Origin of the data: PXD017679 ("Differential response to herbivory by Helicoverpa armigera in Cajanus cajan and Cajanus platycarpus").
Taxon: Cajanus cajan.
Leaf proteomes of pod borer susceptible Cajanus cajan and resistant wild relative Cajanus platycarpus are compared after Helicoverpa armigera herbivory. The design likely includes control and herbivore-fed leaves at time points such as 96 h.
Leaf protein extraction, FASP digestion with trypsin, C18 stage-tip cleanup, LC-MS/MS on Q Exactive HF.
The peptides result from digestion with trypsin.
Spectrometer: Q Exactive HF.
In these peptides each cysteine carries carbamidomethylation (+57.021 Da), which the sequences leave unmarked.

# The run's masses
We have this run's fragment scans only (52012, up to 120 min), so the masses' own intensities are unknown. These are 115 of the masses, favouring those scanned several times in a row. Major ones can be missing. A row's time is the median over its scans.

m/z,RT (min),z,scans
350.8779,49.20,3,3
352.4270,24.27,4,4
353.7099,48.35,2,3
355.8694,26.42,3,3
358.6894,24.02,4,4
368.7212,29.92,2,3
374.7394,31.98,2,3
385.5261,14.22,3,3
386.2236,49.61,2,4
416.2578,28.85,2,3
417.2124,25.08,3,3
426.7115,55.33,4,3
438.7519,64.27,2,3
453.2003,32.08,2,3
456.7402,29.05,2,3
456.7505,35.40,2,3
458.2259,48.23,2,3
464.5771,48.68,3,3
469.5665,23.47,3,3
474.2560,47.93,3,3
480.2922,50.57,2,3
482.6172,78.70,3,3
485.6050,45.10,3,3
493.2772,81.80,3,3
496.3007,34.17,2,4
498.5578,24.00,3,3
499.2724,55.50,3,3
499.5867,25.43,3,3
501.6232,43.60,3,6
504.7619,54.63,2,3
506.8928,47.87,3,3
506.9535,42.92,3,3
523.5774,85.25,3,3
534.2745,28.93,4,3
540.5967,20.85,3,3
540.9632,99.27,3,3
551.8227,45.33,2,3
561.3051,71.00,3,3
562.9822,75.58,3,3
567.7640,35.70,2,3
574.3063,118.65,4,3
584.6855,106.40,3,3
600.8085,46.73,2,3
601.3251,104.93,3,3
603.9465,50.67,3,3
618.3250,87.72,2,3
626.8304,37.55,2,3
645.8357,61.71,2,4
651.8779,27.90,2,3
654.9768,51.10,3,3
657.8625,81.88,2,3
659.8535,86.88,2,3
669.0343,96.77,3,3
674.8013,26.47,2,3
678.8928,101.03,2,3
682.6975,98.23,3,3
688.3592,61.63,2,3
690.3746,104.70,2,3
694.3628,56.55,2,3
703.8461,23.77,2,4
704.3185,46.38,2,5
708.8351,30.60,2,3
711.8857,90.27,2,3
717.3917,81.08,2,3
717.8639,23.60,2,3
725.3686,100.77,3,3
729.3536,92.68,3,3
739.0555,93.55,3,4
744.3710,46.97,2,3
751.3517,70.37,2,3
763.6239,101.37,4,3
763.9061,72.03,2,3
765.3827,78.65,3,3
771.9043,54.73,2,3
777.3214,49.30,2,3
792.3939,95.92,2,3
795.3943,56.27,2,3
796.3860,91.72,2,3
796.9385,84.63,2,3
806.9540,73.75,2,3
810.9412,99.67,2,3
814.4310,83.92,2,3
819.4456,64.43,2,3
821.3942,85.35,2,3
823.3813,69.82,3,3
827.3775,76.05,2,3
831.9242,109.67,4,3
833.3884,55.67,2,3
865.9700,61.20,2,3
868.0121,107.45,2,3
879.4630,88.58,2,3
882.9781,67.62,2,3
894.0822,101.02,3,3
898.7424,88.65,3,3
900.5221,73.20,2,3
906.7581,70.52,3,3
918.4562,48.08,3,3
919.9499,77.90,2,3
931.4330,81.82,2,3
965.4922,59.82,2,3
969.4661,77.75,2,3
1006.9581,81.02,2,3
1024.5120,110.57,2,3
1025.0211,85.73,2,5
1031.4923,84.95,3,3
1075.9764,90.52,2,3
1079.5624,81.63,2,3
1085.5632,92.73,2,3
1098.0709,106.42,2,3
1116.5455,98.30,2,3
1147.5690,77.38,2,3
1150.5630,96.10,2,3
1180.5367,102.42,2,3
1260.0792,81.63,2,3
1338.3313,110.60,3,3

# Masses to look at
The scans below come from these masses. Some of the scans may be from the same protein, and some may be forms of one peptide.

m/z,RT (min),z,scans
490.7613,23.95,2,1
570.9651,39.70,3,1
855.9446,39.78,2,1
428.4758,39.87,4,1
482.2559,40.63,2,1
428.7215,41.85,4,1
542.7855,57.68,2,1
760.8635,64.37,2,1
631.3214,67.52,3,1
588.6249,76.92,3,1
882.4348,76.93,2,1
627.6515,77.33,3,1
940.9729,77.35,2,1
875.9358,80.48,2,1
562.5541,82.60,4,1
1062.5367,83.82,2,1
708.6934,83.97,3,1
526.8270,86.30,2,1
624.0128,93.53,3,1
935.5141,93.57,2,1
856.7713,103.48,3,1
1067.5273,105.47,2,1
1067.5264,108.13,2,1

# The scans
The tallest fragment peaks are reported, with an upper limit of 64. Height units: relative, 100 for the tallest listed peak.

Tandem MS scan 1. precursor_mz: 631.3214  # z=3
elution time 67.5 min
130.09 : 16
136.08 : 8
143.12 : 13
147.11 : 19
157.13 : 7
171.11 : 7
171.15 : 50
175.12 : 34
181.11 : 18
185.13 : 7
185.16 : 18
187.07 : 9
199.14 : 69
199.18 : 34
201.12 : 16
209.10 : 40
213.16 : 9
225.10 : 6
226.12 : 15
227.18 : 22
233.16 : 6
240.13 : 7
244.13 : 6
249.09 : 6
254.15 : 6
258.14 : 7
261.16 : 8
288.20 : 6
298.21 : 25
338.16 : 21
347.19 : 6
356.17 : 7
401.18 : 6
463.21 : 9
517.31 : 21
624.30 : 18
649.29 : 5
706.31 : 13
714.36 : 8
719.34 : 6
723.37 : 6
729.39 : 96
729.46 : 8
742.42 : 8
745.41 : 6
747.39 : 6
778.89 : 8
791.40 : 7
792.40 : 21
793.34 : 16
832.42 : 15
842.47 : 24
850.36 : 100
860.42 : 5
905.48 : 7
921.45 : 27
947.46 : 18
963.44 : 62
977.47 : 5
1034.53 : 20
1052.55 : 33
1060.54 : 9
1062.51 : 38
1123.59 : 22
Matched peaks: y1 +K (147.11), y2 +N (261.16), y5 +DTF (624.30), y6 +V (723.37), y7 +H (860.42), y8 +S (947.46), y9 +I (1060.54), b2 +KE (258.14), b6 (719.34), b7 +L (832.42), y1-NH3 (130.09), y2-NH3 (244.13), b2-H2O (240.13)
Best candidate: KEFGEQLISHVDTFNK 90%

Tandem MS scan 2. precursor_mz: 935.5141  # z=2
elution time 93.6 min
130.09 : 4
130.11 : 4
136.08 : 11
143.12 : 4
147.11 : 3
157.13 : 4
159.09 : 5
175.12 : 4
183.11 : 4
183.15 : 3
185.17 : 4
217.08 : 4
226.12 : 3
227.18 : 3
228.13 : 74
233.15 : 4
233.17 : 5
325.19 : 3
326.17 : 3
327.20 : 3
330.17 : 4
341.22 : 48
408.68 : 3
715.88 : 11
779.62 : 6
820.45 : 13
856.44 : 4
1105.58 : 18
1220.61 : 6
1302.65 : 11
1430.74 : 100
Matched peaks: y1 +K (147.11), y6 (820.45), y9 +LGD (1105.58), y10 +D (1220.61), y12 +PI (1430.74), y12++ (715.88), b2 +IN (228.13), b3 +L (341.22), y1-NH3 (130.09), int(PID) (326.17), int(NLV) (327.20), Y immonium (136.08), W immonium (159.09)
Best candidate: INLVPIDLGDRPAWYK 90%

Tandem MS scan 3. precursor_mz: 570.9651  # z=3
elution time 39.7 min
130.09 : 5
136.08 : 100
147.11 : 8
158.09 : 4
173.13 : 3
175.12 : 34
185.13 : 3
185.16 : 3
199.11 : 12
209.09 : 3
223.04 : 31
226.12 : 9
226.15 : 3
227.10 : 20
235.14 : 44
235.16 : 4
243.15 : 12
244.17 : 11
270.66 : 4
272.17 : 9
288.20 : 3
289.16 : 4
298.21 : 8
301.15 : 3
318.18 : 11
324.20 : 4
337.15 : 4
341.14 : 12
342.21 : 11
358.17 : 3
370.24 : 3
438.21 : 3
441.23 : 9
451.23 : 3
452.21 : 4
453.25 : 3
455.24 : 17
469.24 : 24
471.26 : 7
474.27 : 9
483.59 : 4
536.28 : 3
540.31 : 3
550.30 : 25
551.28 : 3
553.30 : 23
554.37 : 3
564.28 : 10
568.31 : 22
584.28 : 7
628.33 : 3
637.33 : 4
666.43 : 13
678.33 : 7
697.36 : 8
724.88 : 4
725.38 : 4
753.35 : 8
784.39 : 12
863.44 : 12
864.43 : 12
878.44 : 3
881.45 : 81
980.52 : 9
Matched peaks: y1 +K (147.11), y3 +NG (318.18), y4 +H (455.24), y5 +E (584.28), y6 +L (697.36), y7 +S (784.39), y8 +P (881.45), y8++ (441.23), y9 +V (980.52), y13++ (724.88), y13+++ (483.59), y1-NH3 (130.09), y3-NH3 (301.15), y4-NH3 (438.21), y8-H2O (863.44), y8-NH3 (864.43), a2 (235.14), int(PE-CO) (199.11), int(PE-H2O) (209.09), int(PE) (227.10), int(NK) (243.15), int(PEN) (341.14), int(NKV) (342.21), int(PENK) (469.24), int(ENKV) (471.26), int(PSLEH) (564.28), int(PENKV) (568.31), Y immonium (136.08), y13++ isotope (725.38)
Best candidate: VYPENKVPSLEHNGK 99%

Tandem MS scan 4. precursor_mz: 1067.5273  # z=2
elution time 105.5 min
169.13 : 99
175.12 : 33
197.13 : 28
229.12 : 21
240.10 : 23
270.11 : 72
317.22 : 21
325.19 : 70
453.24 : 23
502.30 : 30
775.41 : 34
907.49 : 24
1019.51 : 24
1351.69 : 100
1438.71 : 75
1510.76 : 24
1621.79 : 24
Matched peaks: y3 +LGK (317.22), y5 +NA (502.30), y8 +YLE (907.49), y12 (1351.69), y13 +S (1438.71), b3 +GDP (270.11), y9-NH3 (1019.51), int(PV-CO) (169.13), int(PV) (197.13), int(PVQ) (325.19), int(PVQQ) (453.24)
Best candidate: GDPVQQASPAFEYLENALGK 80%; alternatively GNPVQEASPAFEYLENALGK 10%
The evidence is split between these peptides.

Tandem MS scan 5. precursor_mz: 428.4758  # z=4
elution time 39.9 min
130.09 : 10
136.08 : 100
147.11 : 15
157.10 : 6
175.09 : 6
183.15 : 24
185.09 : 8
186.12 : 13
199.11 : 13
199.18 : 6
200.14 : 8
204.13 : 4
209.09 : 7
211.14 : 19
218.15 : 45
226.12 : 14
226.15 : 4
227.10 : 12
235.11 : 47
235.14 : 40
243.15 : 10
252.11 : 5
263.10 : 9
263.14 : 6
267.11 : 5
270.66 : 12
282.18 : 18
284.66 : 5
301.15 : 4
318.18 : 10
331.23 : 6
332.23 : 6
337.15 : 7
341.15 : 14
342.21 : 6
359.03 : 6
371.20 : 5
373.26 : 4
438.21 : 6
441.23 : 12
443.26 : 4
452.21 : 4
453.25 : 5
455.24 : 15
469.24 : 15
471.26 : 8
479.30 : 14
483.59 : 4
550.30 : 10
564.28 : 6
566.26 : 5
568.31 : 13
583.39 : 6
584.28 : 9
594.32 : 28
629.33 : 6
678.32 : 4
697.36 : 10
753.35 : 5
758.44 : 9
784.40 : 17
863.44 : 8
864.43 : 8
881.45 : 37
Same neutral mass as scan 3, in a different charge state and at about the same time. The peaks in common include scan 3's y3, y4, y5, y6, y7, y8, y8++ and y13+++.
Matched peaks: y1 +K (147.11), y2 +G (204.13), y3 +N (318.18), y4 +H (455.24), y5 +E (584.28), y6 +L (697.36), y7 +S (784.40), y8 +P (881.45), y8++ (441.23), y13+++ (483.59), b2 +VY (263.14), y1-NH3 (130.09), y2-H2O (186.12), y3-NH3 (301.15), y4-NH3 (438.21), y5-H2O (566.26), y8-H2O (863.44), y8-NH3 (864.43), a2 (235.14), int(PEN) (341.15), int(NKV) (342.21), int(PENK) (469.24), int(ENKV) (471.26), int(PSLEH) (564.28), int(PENKV) (568.31), int(PSLEHN) (678.32), Y immonium (136.08)
Best candidate: VYPENKVPSLEHNGK 99%

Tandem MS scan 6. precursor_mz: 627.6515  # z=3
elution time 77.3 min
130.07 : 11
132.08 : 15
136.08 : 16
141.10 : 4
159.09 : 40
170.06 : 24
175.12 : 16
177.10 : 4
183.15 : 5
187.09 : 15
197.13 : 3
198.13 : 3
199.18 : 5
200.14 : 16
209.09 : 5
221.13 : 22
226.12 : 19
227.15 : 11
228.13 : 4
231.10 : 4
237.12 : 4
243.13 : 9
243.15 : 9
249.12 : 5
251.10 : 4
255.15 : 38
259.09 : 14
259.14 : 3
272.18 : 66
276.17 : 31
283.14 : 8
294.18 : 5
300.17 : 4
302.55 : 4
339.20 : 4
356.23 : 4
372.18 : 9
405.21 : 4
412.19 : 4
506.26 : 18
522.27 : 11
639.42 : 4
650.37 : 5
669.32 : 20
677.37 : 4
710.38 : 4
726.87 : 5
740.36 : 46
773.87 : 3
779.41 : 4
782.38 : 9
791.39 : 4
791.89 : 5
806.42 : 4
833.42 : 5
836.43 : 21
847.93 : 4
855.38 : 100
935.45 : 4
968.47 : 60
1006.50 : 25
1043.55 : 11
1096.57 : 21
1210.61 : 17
Matched peaks: y1 +R (175.12), y2 +T (276.17), y3 +E (405.21), y4 +T (506.26), y5 +Y (669.32), y6 +A (740.36), y7 +D (855.38), y8 +I (968.47), y9 +K (1096.57), y10 +N (1210.61), y12++ +EL (726.87), y13++ +E (791.39), y14++ +I (847.93), b2 +WI (300.17), y2-NH3 (259.14), y13-H2O++ (782.38), a2 (272.18), int(LN) (228.13), int(TE) (231.10), int(IE) (243.13), int(NK) (243.15), int(EE) (259.09), int(LNK) (356.23), int(IEE) (372.18), Y immonium (136.08), W immonium (159.09), y13++ isotope (791.89)
Best candidate: WIEELNKIDAYTETR 99%

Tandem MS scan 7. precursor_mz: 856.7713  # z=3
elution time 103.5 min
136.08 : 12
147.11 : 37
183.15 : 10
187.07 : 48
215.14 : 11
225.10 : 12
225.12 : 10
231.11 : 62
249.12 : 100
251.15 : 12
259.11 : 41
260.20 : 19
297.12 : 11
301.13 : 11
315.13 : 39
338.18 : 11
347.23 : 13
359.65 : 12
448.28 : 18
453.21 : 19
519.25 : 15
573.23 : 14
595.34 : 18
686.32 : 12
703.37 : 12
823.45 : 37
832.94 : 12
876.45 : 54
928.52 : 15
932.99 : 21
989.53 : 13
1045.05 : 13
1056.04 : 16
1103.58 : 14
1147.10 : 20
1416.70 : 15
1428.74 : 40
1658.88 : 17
Matched peaks: y1 +K (147.11), y2 +L (260.20), y3 +S (347.23), y4 +T (448.28), y5 +F (595.34), y7 +DL (823.45), y12 (1428.74), y14++ +HV (832.94), y15++ +S (876.45), y16++ +I (932.99), y17++ +L (989.53), y18-NH3++ (1045.05), b2-H2O (259.11), b5-H2O (573.23), b6-H2O (686.32), a2 (249.12), int(GE) (187.07), int(SH) (225.10), int(GEQ-H2O) (297.12), int(GEQ) (315.13), int(ISH) (338.18), int(HVDT) (453.21)
Best candidate: EFGEQLISHVDTFNKDLFTSLK 99%

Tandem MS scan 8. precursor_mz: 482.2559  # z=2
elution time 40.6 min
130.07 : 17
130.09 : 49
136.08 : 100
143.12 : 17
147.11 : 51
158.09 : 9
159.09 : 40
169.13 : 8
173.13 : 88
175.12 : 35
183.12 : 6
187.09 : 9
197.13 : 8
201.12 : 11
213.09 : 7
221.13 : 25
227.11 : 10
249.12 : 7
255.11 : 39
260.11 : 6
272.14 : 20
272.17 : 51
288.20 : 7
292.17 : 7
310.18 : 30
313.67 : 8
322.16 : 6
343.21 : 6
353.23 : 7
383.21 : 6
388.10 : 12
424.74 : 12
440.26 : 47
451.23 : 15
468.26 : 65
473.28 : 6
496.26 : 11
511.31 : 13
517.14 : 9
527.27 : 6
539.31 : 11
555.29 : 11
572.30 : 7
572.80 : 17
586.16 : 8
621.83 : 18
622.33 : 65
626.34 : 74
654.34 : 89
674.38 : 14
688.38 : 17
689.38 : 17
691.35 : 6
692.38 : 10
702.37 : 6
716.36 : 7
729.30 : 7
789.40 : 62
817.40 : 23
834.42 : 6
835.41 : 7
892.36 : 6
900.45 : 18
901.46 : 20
Matched peaks: y1 +K (147.11), y2 +Y (310.18), y3 +W (496.26), y5 +PV (692.38), y6++ +R (424.74), b2 +DR (272.14), b4 +PV (468.26), b5 +W (654.34), b6 +Y (817.40), y1-NH3 (130.09), y2-H2O (292.17), b2-NH3 (255.11), b4-NH3 (451.23), a4 (440.26), a5 (626.34), a6 (789.40), int(RPV) (353.23), int(PVW) (383.21), int(RPVW) (539.31), Y immonium (136.08), W immonium (159.09)
Best candidate: DRPVWYK 75%

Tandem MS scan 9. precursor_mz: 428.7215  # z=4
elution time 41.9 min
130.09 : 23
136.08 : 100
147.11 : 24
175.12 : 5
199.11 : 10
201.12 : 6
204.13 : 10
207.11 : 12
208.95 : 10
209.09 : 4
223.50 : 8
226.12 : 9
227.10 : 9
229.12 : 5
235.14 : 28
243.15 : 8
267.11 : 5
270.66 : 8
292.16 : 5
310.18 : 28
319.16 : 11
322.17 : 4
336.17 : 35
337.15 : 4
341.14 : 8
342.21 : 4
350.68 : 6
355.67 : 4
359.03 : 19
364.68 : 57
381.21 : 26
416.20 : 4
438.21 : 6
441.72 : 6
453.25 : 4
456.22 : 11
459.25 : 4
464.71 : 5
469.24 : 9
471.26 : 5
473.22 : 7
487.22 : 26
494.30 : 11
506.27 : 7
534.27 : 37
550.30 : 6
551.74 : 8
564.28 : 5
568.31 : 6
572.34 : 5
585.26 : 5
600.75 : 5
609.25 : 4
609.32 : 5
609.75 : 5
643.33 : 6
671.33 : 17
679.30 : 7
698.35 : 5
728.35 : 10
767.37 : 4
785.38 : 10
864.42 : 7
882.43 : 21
Compared with scan 5, this peptide measures about 0.98 Da heavier. The peaks in common include that scan's y1 and y2. Moved by the same mass: scan 5's y3 to 319.16, y4 to 456.22, y5 to 585.26, y6 to 698.35, y7 to 785.38.
Matched peaks: y1 +K (147.11), y2 +G (204.13), y3 +N(deam) (319.16), y4 +H (456.22), y5 +E (585.26), y6 +L (698.35), y7 +S (785.38), y8 +P (882.43), y8++ (441.72), y1-NH3 (130.09), y4-H2O (438.21), y7-H2O (767.37), y8-H2O (864.42), a2 (235.14), int(PEN) (341.14), int(NKV) (342.21), int(PENK) (469.24), int(ENKV) (471.26), int(PSLEH) (564.28), int(PENKV) (568.31), int(PSLEHN(deam)) (679.30), Y immonium (136.08)
Best candidate: VYPENKVPSLEHN(deam)GK 99%

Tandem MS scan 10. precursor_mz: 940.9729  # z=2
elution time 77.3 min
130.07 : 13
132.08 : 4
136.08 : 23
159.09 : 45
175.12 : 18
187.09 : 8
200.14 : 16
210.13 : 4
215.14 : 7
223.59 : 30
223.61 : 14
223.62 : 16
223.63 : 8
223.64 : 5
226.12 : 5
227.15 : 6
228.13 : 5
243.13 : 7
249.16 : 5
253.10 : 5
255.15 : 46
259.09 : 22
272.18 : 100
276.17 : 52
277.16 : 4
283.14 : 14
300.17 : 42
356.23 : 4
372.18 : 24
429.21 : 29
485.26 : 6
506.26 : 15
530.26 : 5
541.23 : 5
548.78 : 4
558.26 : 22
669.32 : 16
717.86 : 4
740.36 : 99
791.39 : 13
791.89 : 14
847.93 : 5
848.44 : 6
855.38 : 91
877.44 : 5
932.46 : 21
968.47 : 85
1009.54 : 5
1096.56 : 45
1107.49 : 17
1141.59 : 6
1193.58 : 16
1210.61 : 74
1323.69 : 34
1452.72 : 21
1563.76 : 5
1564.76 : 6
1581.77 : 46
Same neutral mass as scan 6, at another charge and at about the same time. Recurring here: scan 6's y5, y6, y7, y8, y9, y10, y13++ and y14++.
Matched peaks: y1 +R (175.12), y2 +T (276.17), y4 +TE (506.26), y5 +Y (669.32), y6 +A (740.36), y7 +D (855.38), y8 +I (968.47), y9 +K (1096.56), y9++ (548.78), y10 +N (1210.61), y11 +L (1323.69), y12 +E (1452.72), y13 +E (1581.77), y13++ (791.39), y14++ +I (847.93), b2 +WI (300.17), b3 +E (429.21), b4 +E (558.26), b9 (1141.59), y10-NH3 (1193.58), y12-H2O++ (717.86), y13-H2O (1563.76), y13-NH3 (1564.76), b8-NH3 (1009.54), a2 (272.18), a4 (530.26), precursor-NH3++ (932.46), int(IE-CO) (215.14), int(LN) (228.13), int(IE) (243.13), int(EE) (259.09), int(LNK) (356.23), int(IEE) (372.18), int(IEEL) (485.26), Y immonium (136.08), W immonium (159.09), y13++ isotope (791.89)
Best candidate: WIEELNKIDAYTETR 99%

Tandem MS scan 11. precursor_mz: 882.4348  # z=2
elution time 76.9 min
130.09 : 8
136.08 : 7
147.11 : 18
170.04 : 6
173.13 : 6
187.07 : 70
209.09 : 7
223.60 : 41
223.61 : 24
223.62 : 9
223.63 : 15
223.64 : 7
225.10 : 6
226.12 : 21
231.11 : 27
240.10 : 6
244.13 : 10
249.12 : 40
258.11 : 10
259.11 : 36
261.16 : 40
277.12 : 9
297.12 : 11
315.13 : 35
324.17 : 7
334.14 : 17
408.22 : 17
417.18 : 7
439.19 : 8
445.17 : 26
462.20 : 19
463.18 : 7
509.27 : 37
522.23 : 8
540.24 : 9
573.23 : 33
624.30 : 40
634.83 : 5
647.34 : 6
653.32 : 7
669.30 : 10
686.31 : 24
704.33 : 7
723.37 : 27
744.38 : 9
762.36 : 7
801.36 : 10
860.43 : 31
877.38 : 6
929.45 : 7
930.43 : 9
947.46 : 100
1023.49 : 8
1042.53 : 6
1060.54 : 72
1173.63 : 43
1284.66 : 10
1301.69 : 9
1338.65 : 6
Relative to scan 1, this peptide measures about 128.09 Da lighter. Shared peaks include that scan's y1, y2, y5, y6, y7, y8 and y9. Moved by the same mass: that scan's b7 to 704.33 (b6 here).
Matched peaks: y1 +K (147.11), y2 +N (261.16), y3 +F (408.22), y4 +T (509.27), y5 +D (624.30), y6 +V (723.37), y7 +H (860.43), y8 +S (947.46), y9 +I (1060.54), y10 +L (1173.63), y11 +Q (1301.69), y13++ +GE (744.38), b2 +EF (277.12), b3 +G (334.14), b4 +E (463.18), b6 +QL (704.33), y1-NH3 (130.09), y2-NH3 (244.13), y8-H2O (929.45), y8-NH3 (930.43), y9-H2O (1042.53), y11-NH3 (1284.66), b2-H2O (259.11), b4-H2O (445.17), b5-H2O (573.23), b6-H2O (686.31), b9-H2O (1023.49), a2 (249.12), int(GE) (187.07), int(SH) (225.10), int(EQ-H2O) (240.10), int(EQ) (258.11), int(GEQ-H2O) (297.12), int(GEQ) (315.13), int(SHV) (324.17), int(SHVD) (439.19), int(FGEQ) (462.20)
Best candidate: EFGEQLISHVDTFNK 99%

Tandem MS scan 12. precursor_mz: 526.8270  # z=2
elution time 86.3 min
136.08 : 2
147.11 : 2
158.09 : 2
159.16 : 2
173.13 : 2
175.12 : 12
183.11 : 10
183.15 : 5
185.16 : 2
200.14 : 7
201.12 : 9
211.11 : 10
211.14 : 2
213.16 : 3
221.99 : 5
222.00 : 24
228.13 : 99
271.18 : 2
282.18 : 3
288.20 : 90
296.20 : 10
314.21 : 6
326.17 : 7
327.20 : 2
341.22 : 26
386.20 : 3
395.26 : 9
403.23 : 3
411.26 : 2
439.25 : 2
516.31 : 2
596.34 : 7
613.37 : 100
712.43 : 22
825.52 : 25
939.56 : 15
Matched peaks: y1 +R (175.12), y2 +L (288.20), y3 +D (403.23), y4 +I (516.31), y5 +P (613.37), y6 +V (712.43), y7 +L (825.52), y8 +N (939.56), b2 +IN (228.13), b3 +L (341.22), y1-NH3 (158.09), y2-NH3 (271.18), y3-NH3 (386.20), y5-NH3 (596.34), b2-NH3 (211.11), a2 (200.14), int(PI-CO) (183.15), int(LV-CO) (185.16), int(PI) (211.14), int(LV) (213.16), int(PID) (326.17), int(NLV) (327.20), int(PIDL) (439.25)
Best candidate: INLVPIDLR 99%

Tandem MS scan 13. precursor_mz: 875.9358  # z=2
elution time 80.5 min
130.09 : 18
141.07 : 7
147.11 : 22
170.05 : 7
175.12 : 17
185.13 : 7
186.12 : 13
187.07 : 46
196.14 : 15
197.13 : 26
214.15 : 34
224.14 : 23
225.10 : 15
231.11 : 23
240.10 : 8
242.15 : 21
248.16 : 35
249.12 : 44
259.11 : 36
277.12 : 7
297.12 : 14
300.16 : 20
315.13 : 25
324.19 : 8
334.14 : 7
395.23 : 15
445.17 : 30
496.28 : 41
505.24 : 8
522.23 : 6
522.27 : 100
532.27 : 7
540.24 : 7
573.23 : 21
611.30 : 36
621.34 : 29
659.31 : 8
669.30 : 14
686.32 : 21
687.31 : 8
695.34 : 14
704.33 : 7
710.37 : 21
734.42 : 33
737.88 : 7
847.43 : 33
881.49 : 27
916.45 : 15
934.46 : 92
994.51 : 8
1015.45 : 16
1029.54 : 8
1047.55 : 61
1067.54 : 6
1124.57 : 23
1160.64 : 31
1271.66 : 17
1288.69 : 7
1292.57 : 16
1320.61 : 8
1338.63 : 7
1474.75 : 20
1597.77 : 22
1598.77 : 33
Matched peaks: y1 +K (147.11), y2 +T (248.16), y3 +F (395.23), y4 +T (496.28), y5 +D (611.30), y6 +V (710.37), y7 +H (847.43), y8 +S (934.46), y9 +I (1047.55), y10 +L (1160.64), y11 +Q (1288.69), y13 +GE (1474.75), y13++ (737.88), b2 +EF (277.12), b3 +G (334.14), b6 +EQL (704.33), y1-NH3 (130.09), y8-H2O (916.45), y9-H2O (1029.54), y11-NH3 (1271.66), b2-H2O (259.11), b4-H2O (445.17), b5-H2O (573.23), b6-H2O (686.32), b12-H2O (1338.63), a2 (249.12), int(GE) (187.07), int(QL-CO) (214.15), int(SH) (225.10), int(QL) (242.15), int(GEQ-H2O) (297.12), int(GEQ) (315.13)
Best candidate: EFGEQLISHVDTFTK 99%

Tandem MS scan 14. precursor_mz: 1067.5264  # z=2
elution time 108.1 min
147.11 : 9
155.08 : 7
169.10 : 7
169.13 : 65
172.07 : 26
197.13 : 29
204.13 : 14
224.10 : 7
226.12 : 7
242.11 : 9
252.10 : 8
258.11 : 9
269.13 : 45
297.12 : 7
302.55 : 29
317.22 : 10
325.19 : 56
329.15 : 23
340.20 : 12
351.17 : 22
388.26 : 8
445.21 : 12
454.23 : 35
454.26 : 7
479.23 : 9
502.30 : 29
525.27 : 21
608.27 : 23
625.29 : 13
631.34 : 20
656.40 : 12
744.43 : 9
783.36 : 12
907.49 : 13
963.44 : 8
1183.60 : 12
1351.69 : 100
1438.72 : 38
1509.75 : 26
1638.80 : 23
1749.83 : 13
Matched peaks: y1 +K (147.11), y2 +G (204.13), y3 +L (317.22), y4 +A (388.26), y5 +N (502.30), y6 +E (631.34), y7 +L (744.43), y8 +Y (907.49), y10 +FE (1183.60), y12 +PA (1351.69), y13 +S (1438.72), y14 +A (1509.75), y15 +E (1638.80), b2 +GN (172.07), b3 +P (269.13), b6 +VQE (625.29), b8 +AS (783.36), y16-NH3 (1749.83), b3-NH3 (252.10), b4-NH3 (351.17), b5-NH3 (479.23), b6-NH3 (608.27), int(PA) (169.10), int(PV-CO) (169.13), int(PV) (197.13), int(QE) (258.11), int(PVQ) (325.19), int(QEA) (329.15), int(PAFE) (445.21), int(PVQE) (454.23), int(PVQEA) (525.27)
Best candidate: GNPVQEASPAFEYLENALGK 99%

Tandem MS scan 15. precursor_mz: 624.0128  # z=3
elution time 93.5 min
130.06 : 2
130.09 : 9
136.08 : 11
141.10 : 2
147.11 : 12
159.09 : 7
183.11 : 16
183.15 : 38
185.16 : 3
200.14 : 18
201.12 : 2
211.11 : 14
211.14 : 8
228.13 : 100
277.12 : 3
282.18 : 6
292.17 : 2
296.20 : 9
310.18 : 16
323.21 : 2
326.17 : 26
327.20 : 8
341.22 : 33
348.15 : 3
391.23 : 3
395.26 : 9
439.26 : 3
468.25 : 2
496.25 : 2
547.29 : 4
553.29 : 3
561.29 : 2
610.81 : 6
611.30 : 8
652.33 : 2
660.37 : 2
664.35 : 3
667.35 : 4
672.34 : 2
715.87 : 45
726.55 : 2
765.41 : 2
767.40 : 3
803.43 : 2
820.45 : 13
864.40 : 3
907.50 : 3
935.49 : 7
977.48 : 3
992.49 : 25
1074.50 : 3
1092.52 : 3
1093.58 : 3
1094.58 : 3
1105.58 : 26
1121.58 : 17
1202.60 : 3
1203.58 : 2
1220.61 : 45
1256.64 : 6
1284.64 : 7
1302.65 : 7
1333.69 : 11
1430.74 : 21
Same neutral mass as scan 2, at another charge and at about the same time. Recurring here: scan 2's b2, b3, y1, y6, y9, y10, y12 and y12++.
Matched peaks: y1 +K (147.11), y2 +Y (310.18), y3 +W (496.25), y5 +PA (664.35), y6 +R (820.45), y8 +GD (992.49), y9 +L (1105.58), y9++ (553.29), y10 +D (1220.61), y10++ (610.81), y11 +I (1333.69), y11++ (667.35), y12 +P (1430.74), y12++ (715.87), y13++ +V (765.41), b2 +IN (228.13), b3 +L (341.22), y1-NH3 (130.09), y2-H2O (292.17), y10-H2O (1202.60), y10-NH3 (1203.58), b2-NH3 (211.11), b3-H2O (323.21), a2 (200.14), int(PI-CO) (183.15), int(PI) (211.14), int(PID) (326.17), int(NLV) (327.20), int(PIDL) (439.26), int(PIDLGD) (611.30), Y immonium (136.08), W immonium (159.09)
Best candidate: INLVPIDLGDRPAWYK 99%

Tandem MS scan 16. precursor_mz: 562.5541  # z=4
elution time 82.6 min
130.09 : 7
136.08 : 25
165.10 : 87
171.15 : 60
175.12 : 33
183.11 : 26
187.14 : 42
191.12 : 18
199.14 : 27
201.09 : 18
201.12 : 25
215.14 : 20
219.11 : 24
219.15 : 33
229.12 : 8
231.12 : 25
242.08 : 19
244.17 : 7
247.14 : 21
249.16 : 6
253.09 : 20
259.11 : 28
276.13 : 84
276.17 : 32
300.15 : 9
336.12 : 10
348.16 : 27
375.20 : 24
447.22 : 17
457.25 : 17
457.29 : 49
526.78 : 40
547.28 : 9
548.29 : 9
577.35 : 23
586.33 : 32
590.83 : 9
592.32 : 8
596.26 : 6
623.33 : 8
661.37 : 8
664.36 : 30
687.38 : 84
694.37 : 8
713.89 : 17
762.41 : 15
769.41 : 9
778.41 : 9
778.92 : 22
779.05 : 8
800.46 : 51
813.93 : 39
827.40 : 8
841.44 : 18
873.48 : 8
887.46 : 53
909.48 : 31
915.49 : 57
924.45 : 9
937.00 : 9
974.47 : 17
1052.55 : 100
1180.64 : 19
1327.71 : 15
Matched peaks: y2 +PK (244.17), y4 +GR (457.29), y5 +E (586.33), y6 +T (687.38), y7 +I (800.46), y8 +D (915.49), y9 +H (1052.55), y9++ (526.78), y10 +K (1180.64), y10++ (590.83), y11 +F (1327.71), y11++ (664.36), y12++ +V (713.89), y13++ +E (778.41), y14++ +A (813.93), y15++ +F (887.46), y16++ +V (937.00), b2 +FQ (276.13), b3 +V (375.20), y1-NH3 (130.09), y13-H2O++ (769.41), b2-NH3 (259.11), b4-NH3 (457.25), int(VV-CO) (171.15), int(IT-CO) (187.14), int(FA-CO) (191.12), int(VV) (199.14), int(AE) (201.09), int(EV-CO) (201.12), int(IT) (215.14), int(FA) (219.11), int(VF-CO) (219.15), int(EV) (229.12), int(VF) (247.14), int(HD) (253.09), int(FK) (276.17), int(AEV) (300.15), int(FAE) (348.16), int(VFAE) (447.22)
Best candidate: FQVVFAEVFKHDITEGRPK 99%

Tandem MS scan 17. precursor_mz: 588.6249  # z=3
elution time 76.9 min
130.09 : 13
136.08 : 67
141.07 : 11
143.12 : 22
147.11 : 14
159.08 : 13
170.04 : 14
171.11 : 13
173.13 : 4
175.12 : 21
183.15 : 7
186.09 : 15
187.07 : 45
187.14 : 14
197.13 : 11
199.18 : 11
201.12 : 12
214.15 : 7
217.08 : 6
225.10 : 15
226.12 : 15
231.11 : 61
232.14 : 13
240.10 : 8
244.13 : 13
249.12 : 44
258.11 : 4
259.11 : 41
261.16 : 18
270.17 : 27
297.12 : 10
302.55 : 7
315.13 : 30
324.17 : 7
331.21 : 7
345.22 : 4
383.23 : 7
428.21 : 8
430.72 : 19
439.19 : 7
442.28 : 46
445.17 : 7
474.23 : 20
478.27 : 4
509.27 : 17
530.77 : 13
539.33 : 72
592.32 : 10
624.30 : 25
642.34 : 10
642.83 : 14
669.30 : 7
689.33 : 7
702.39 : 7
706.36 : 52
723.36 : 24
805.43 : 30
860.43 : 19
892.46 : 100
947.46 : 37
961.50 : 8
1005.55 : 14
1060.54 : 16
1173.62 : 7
Same neutral mass as scan 11, in a different charge state and at about the same time. Recurring here: scan 11's y2, y4, y5, y6, y7, y8, y9 and y10.
Matched peaks: y1 +K (147.11), y2 +N (261.16), y4 +TF (509.27), y5 +D (624.30), y6 +V (723.36), y7 +H (860.43), y7++ (430.72), y8 +S (947.46), y8++ (474.23), y9 +I (1060.54), y9++ (530.77), y10 +L (1173.62), y1-NH3 (130.09), y2-NH3 (244.13), y11-H2O++ (642.34), y11-NH3++ (642.83), b2-H2O (259.11), b4-H2O (445.17), a2 (249.12), int(GEQ-H2O) (297.12), int(GEQ) (315.13), int(SHV) (324.17), int(GEQL) (428.21), int(SHVD) (439.19)
Best candidate: EFGEQLISHVDTFNK 99%

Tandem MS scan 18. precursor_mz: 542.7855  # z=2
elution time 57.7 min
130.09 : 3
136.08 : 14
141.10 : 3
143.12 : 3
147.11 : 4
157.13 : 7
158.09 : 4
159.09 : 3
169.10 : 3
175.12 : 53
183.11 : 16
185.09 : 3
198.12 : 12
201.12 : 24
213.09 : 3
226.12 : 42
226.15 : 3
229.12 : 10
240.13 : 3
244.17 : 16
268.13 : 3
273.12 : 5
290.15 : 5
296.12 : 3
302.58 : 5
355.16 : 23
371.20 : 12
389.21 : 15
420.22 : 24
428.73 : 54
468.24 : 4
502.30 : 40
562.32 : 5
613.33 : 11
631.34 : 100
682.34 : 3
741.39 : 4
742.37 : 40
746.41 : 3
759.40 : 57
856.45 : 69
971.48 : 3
Matched peaks: y1 +R (175.12), y2 +D (290.15), y3 +V (389.21), y4 +I (502.30), y5 +E (631.34), y6 +Q (759.40), y7 +P (856.45), y7++ (428.73), y8 +D (971.48), b2 +LD (229.12), y1-NH3 (158.09), y2-NH3 (273.12), y5-H2O (613.33), y6-H2O (741.39), y6-NH3 (742.37), y7-NH3++ (420.22), a2 (201.12), int(DP-CO) (185.09), int(PQ-CO) (198.12), int(DP) (213.09), int(PQ) (226.12), int(PQE) (355.16), int(PQEI) (468.24), int(PQEIVD) (682.34)
Best candidate: LDPQEIVDR 99%

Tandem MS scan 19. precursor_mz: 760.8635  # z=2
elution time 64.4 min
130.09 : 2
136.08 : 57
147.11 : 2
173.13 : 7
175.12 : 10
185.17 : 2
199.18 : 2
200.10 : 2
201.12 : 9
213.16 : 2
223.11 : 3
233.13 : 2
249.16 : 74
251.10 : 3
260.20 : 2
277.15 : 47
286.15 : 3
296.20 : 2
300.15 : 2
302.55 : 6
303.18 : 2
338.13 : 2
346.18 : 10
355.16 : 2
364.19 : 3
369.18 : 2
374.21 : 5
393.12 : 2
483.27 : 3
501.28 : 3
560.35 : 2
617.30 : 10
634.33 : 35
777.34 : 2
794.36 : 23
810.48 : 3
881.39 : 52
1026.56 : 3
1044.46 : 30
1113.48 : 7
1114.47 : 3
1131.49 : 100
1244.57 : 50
Matched peaks: y1 +R (175.12), y2 +Q (303.18), y3 +A (374.21), y5 +PY (634.33), y6 +C (794.36), y7 +S (881.39), y8 +Y (1044.46), y9 +S (1131.49), y10 +I (1244.57), b2 +LY (277.15), y2-NH3 (286.15), y5-NH3 (617.30), y6-NH3 (777.34), y9-H2O (1113.48), y9-NH3 (1114.47), a2 (249.16), int(IS-CO) (173.13), int(AQ) (200.10), int(IS) (201.12), int(SY-CO) (223.11), int(SY) (251.10), int(SYS) (338.13), int(YIS-H2O) (346.18), int(YIS) (364.19), Y immonium (136.08)
Best candidate: LYISYSCPYAQR 99%

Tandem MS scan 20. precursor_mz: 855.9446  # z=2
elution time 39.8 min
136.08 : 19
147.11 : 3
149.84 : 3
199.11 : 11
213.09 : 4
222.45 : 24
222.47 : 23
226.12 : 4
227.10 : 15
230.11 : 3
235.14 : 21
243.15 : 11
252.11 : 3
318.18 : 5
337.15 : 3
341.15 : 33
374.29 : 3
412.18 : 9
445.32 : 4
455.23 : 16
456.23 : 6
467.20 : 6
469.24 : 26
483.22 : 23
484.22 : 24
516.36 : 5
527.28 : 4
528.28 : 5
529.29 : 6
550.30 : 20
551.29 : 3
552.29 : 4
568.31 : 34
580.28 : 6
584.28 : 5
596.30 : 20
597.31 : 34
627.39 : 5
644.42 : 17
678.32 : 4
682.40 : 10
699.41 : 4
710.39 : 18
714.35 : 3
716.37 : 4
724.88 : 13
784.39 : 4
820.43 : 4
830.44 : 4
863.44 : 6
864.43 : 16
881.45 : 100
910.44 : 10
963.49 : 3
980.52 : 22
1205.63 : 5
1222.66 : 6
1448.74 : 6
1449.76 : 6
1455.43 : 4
The same neutral mass as scan 5, in a different charge state and at about the same time. Shared peaks include that scan's y1, y3, y4, y5, y7 and y8.
Matched peaks: y1 +K (147.11), y3 +NG (318.18), y4 +H (455.23), y5 +E (584.28), y7 +SL (784.39), y8 +P (881.45), y9 +V (980.52), y11 +NK (1222.66), y13 +PE (1448.74), y13++ (724.88), b7 (830.44), y8-H2O (863.44), y8-NH3 (864.43), y9-NH3 (963.49), y11-NH3 (1205.63), y13-NH3++ (716.37), b6-NH3 (714.35), a2 (235.14), int(PEN) (341.15), int(PENK) (469.24), int(PENKV) (568.31), int(PSLEHN) (678.32), Y immonium (136.08), y13 isotope (1449.76)
Best candidate: VYPENKVPSLEHNGK 99%

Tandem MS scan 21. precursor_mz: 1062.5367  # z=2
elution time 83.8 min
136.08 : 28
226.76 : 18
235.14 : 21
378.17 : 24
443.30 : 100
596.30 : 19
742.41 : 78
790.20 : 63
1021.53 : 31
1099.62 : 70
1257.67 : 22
Matched peaks: y4 (443.30), y7 +PSD (742.41), y10 +PLF (1099.62), y12 +GT (1257.67), b3 +YVD (378.17), a2 (235.14), int(PSDPAK) (596.30), Y immonium (136.08)
Best candidate: YVDVNFEGTPLFPSDPAKK 90%

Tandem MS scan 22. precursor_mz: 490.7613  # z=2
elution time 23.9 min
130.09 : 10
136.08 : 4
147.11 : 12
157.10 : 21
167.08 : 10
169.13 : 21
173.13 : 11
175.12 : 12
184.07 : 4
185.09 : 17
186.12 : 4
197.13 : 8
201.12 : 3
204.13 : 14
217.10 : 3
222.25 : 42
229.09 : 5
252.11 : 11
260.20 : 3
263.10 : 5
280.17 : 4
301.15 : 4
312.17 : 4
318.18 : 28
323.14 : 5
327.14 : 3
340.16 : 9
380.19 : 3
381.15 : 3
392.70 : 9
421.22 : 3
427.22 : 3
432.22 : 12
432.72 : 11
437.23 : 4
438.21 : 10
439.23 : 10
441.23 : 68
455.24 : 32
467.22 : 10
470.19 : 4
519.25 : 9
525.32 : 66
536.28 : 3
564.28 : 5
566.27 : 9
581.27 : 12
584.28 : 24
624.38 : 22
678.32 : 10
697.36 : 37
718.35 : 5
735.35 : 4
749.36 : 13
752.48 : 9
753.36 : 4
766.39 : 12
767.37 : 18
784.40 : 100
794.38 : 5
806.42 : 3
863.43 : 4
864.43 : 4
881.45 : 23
Compared with scan 3, this peptide measures about 730.37 Da lighter. Shared peaks include scan 3's y1, y3, y4, y5, y6, y7, y8 and y8++.
Matched peaks: y1 +K (147.11), y2 +G (204.13), y3 +N (318.18), y4 +H (455.24), y5 +E (584.28), y6 +L (697.36), y7 +S (784.40), y7++ (392.70), y8 +P (881.45), y8++ (441.23), b2 +VP (197.13), y1-NH3 (130.09), y2-H2O (186.12), y3-NH3 (301.15), y4-H2O (437.23), y4-NH3 (438.21), y5-H2O (566.27), y7-H2O (766.39), y7-NH3 (767.37), y8-H2O (863.43), y8-NH3 (864.43), y8-H2O++ (432.22), y8-NH3++ (432.72), b7-H2O++ (380.19), a2 (169.13), int(PS-CO) (157.10), int(PS-H2O) (167.08), int(SL-CO) (173.13), int(PS) (185.09), int(SL) (201.12), int(HN) (252.11), int(EHN) (381.15), int(PSLE) (427.22), int(SLEH) (467.22), int(PSLEH) (564.28), int(PSLEHN) (678.32)
Best candidate: VPSLEHNGK 99%

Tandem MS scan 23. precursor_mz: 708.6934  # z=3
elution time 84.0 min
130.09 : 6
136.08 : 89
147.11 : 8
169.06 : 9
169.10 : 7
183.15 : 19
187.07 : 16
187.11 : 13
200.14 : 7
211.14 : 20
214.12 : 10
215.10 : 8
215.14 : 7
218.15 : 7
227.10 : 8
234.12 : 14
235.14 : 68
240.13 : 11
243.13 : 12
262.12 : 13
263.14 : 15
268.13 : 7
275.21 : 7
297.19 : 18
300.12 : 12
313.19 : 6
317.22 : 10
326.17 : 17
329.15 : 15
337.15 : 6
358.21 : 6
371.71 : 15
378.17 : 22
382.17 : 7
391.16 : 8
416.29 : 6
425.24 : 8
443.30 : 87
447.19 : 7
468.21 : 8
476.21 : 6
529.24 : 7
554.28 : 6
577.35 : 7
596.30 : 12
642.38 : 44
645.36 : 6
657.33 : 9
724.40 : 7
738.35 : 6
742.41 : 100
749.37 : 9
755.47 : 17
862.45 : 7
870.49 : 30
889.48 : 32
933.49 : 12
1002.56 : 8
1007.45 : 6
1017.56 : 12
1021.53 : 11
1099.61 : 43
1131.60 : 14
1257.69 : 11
The same neutral mass as scan 21, at another charge and at about the same time. Shared peaks include that scan's b3, y4, y7, y10 and y12.
Matched peaks: y1 +K (147.11), y2 +K (275.21), y4 +PA (443.30), y6 +SD (645.36), y7 +P (742.41), y7++ (371.71), y8 +F (889.48), y9 +L (1002.56), y10 +P (1099.61), y12 +GT (1257.69), b2 +YV (263.14), b3 +D (378.17), b6 +VNF (738.35), y1-NH3 (130.09), y7-H2O (724.40), b9-H2O (1007.45), a2 (235.14), int(EG-H2O) (169.06), int(PA) (169.10), int(PL-CO) (183.15), int(EG) (187.07), int(VD-CO) (187.11), int(AK) (200.14), int(PL) (211.14), int(VN) (214.12), int(VD) (215.10), int(NF-CO) (234.12), int(NF) (262.12), int(PAK) (297.19), int(PSD) (300.12), int(DVN) (329.15), int(PLF) (358.21), int(NFE) (391.16), int(FPSD) (447.19), int(PSDPA) (468.21), int(DVNF) (476.21), int(PSDPAK) (596.30), int(PLFPSD) (657.33), Y immonium (136.08)
Best candidate: YVDVNFEGTPLFPSDPAKK 99%

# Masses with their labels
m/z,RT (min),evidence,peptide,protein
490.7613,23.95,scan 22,VPSLEHNGK,glutathione transferase (A0A151R558)
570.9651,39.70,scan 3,VYPENKVPSLEHNGK,glutathione transferase (A0A151R558)
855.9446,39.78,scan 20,VYPENKVPSLEHNGK,glutathione transferase (A0A151R558)
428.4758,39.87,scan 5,VYPENKVPSLEHNGK,glutathione transferase (A0A151R558)
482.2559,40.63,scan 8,DRPVWYK (uncertain),"a variant or close relative of glutathione transferase (A0A151R558), if the peptide is right"
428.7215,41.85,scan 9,VYPENKVPSLEHN(deam)GK,glutathione transferase (A0A151R558)
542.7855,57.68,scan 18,LDPQEIVDR,a variant or close relative of glutathione transferase (A0A151R558)
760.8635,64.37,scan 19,LYISYSCPYAQR,glutathione transferase (A0A151R558)
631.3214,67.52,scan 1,KEFGEQLISHVDTFNK,glutathione transferase (A0A151R558)
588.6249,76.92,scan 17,EFGEQLISHVDTFNK,glutathione transferase (A0A151R558)
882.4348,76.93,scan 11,EFGEQLISHVDTFNK,glutathione transferase (A0A151R558)
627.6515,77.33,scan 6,WIEELNKIDAYTETR,a variant or close relative of glutathione transferase (A0A151R558)
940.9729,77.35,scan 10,WIEELNKIDAYTETR,a variant or close relative of glutathione transferase (A0A151R558)
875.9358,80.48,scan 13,EFGEQLISHVDTFTK,a variant or close relative of glutathione transferase (A0A151R558)
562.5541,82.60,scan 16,FQVVFAEVFKHDITEGRPK,glutathione transferase (A0A151R558)
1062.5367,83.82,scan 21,YVDVNFEGTPLFPSDPAKK,glutathione transferase (A0A151R558)
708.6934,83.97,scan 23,YVDVNFEGTPLFPSDPAKK,glutathione transferase (A0A151R558)
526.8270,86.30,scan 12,INLVPIDLR,a variant or close relative of glutathione transferase (A0A151R558)
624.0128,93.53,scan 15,INLVPIDLGDRPAWYK,glutathione transferase (A0A151R558)
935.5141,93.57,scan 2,INLVPIDLGDRPAWYK,glutathione transferase (A0A151R558)
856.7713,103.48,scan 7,EFGEQLISHVDTFNKDLFTSLK,glutathione transferase (A0A151R558)
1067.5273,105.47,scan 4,GDPVQQASPAFEYLENALGK (uncertain),"a variant or close relative of glutathione transferase (A0A151R558), if the peptide is right"
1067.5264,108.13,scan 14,GNPVQEASPAFEYLENALGK,glutathione transferase (A0A151R558)

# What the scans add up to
- Scans 1, 2, 3, 5, 6, 7, 9, 10, 11, 12, 13, 14, 15, 16, 17, 18, 19, 20, 21, 22 and 23: 14 peptides of glutathione transferase (KK1_041114, A0A151R558) or of its close relatives. Scans 4 and 8 may belong here too.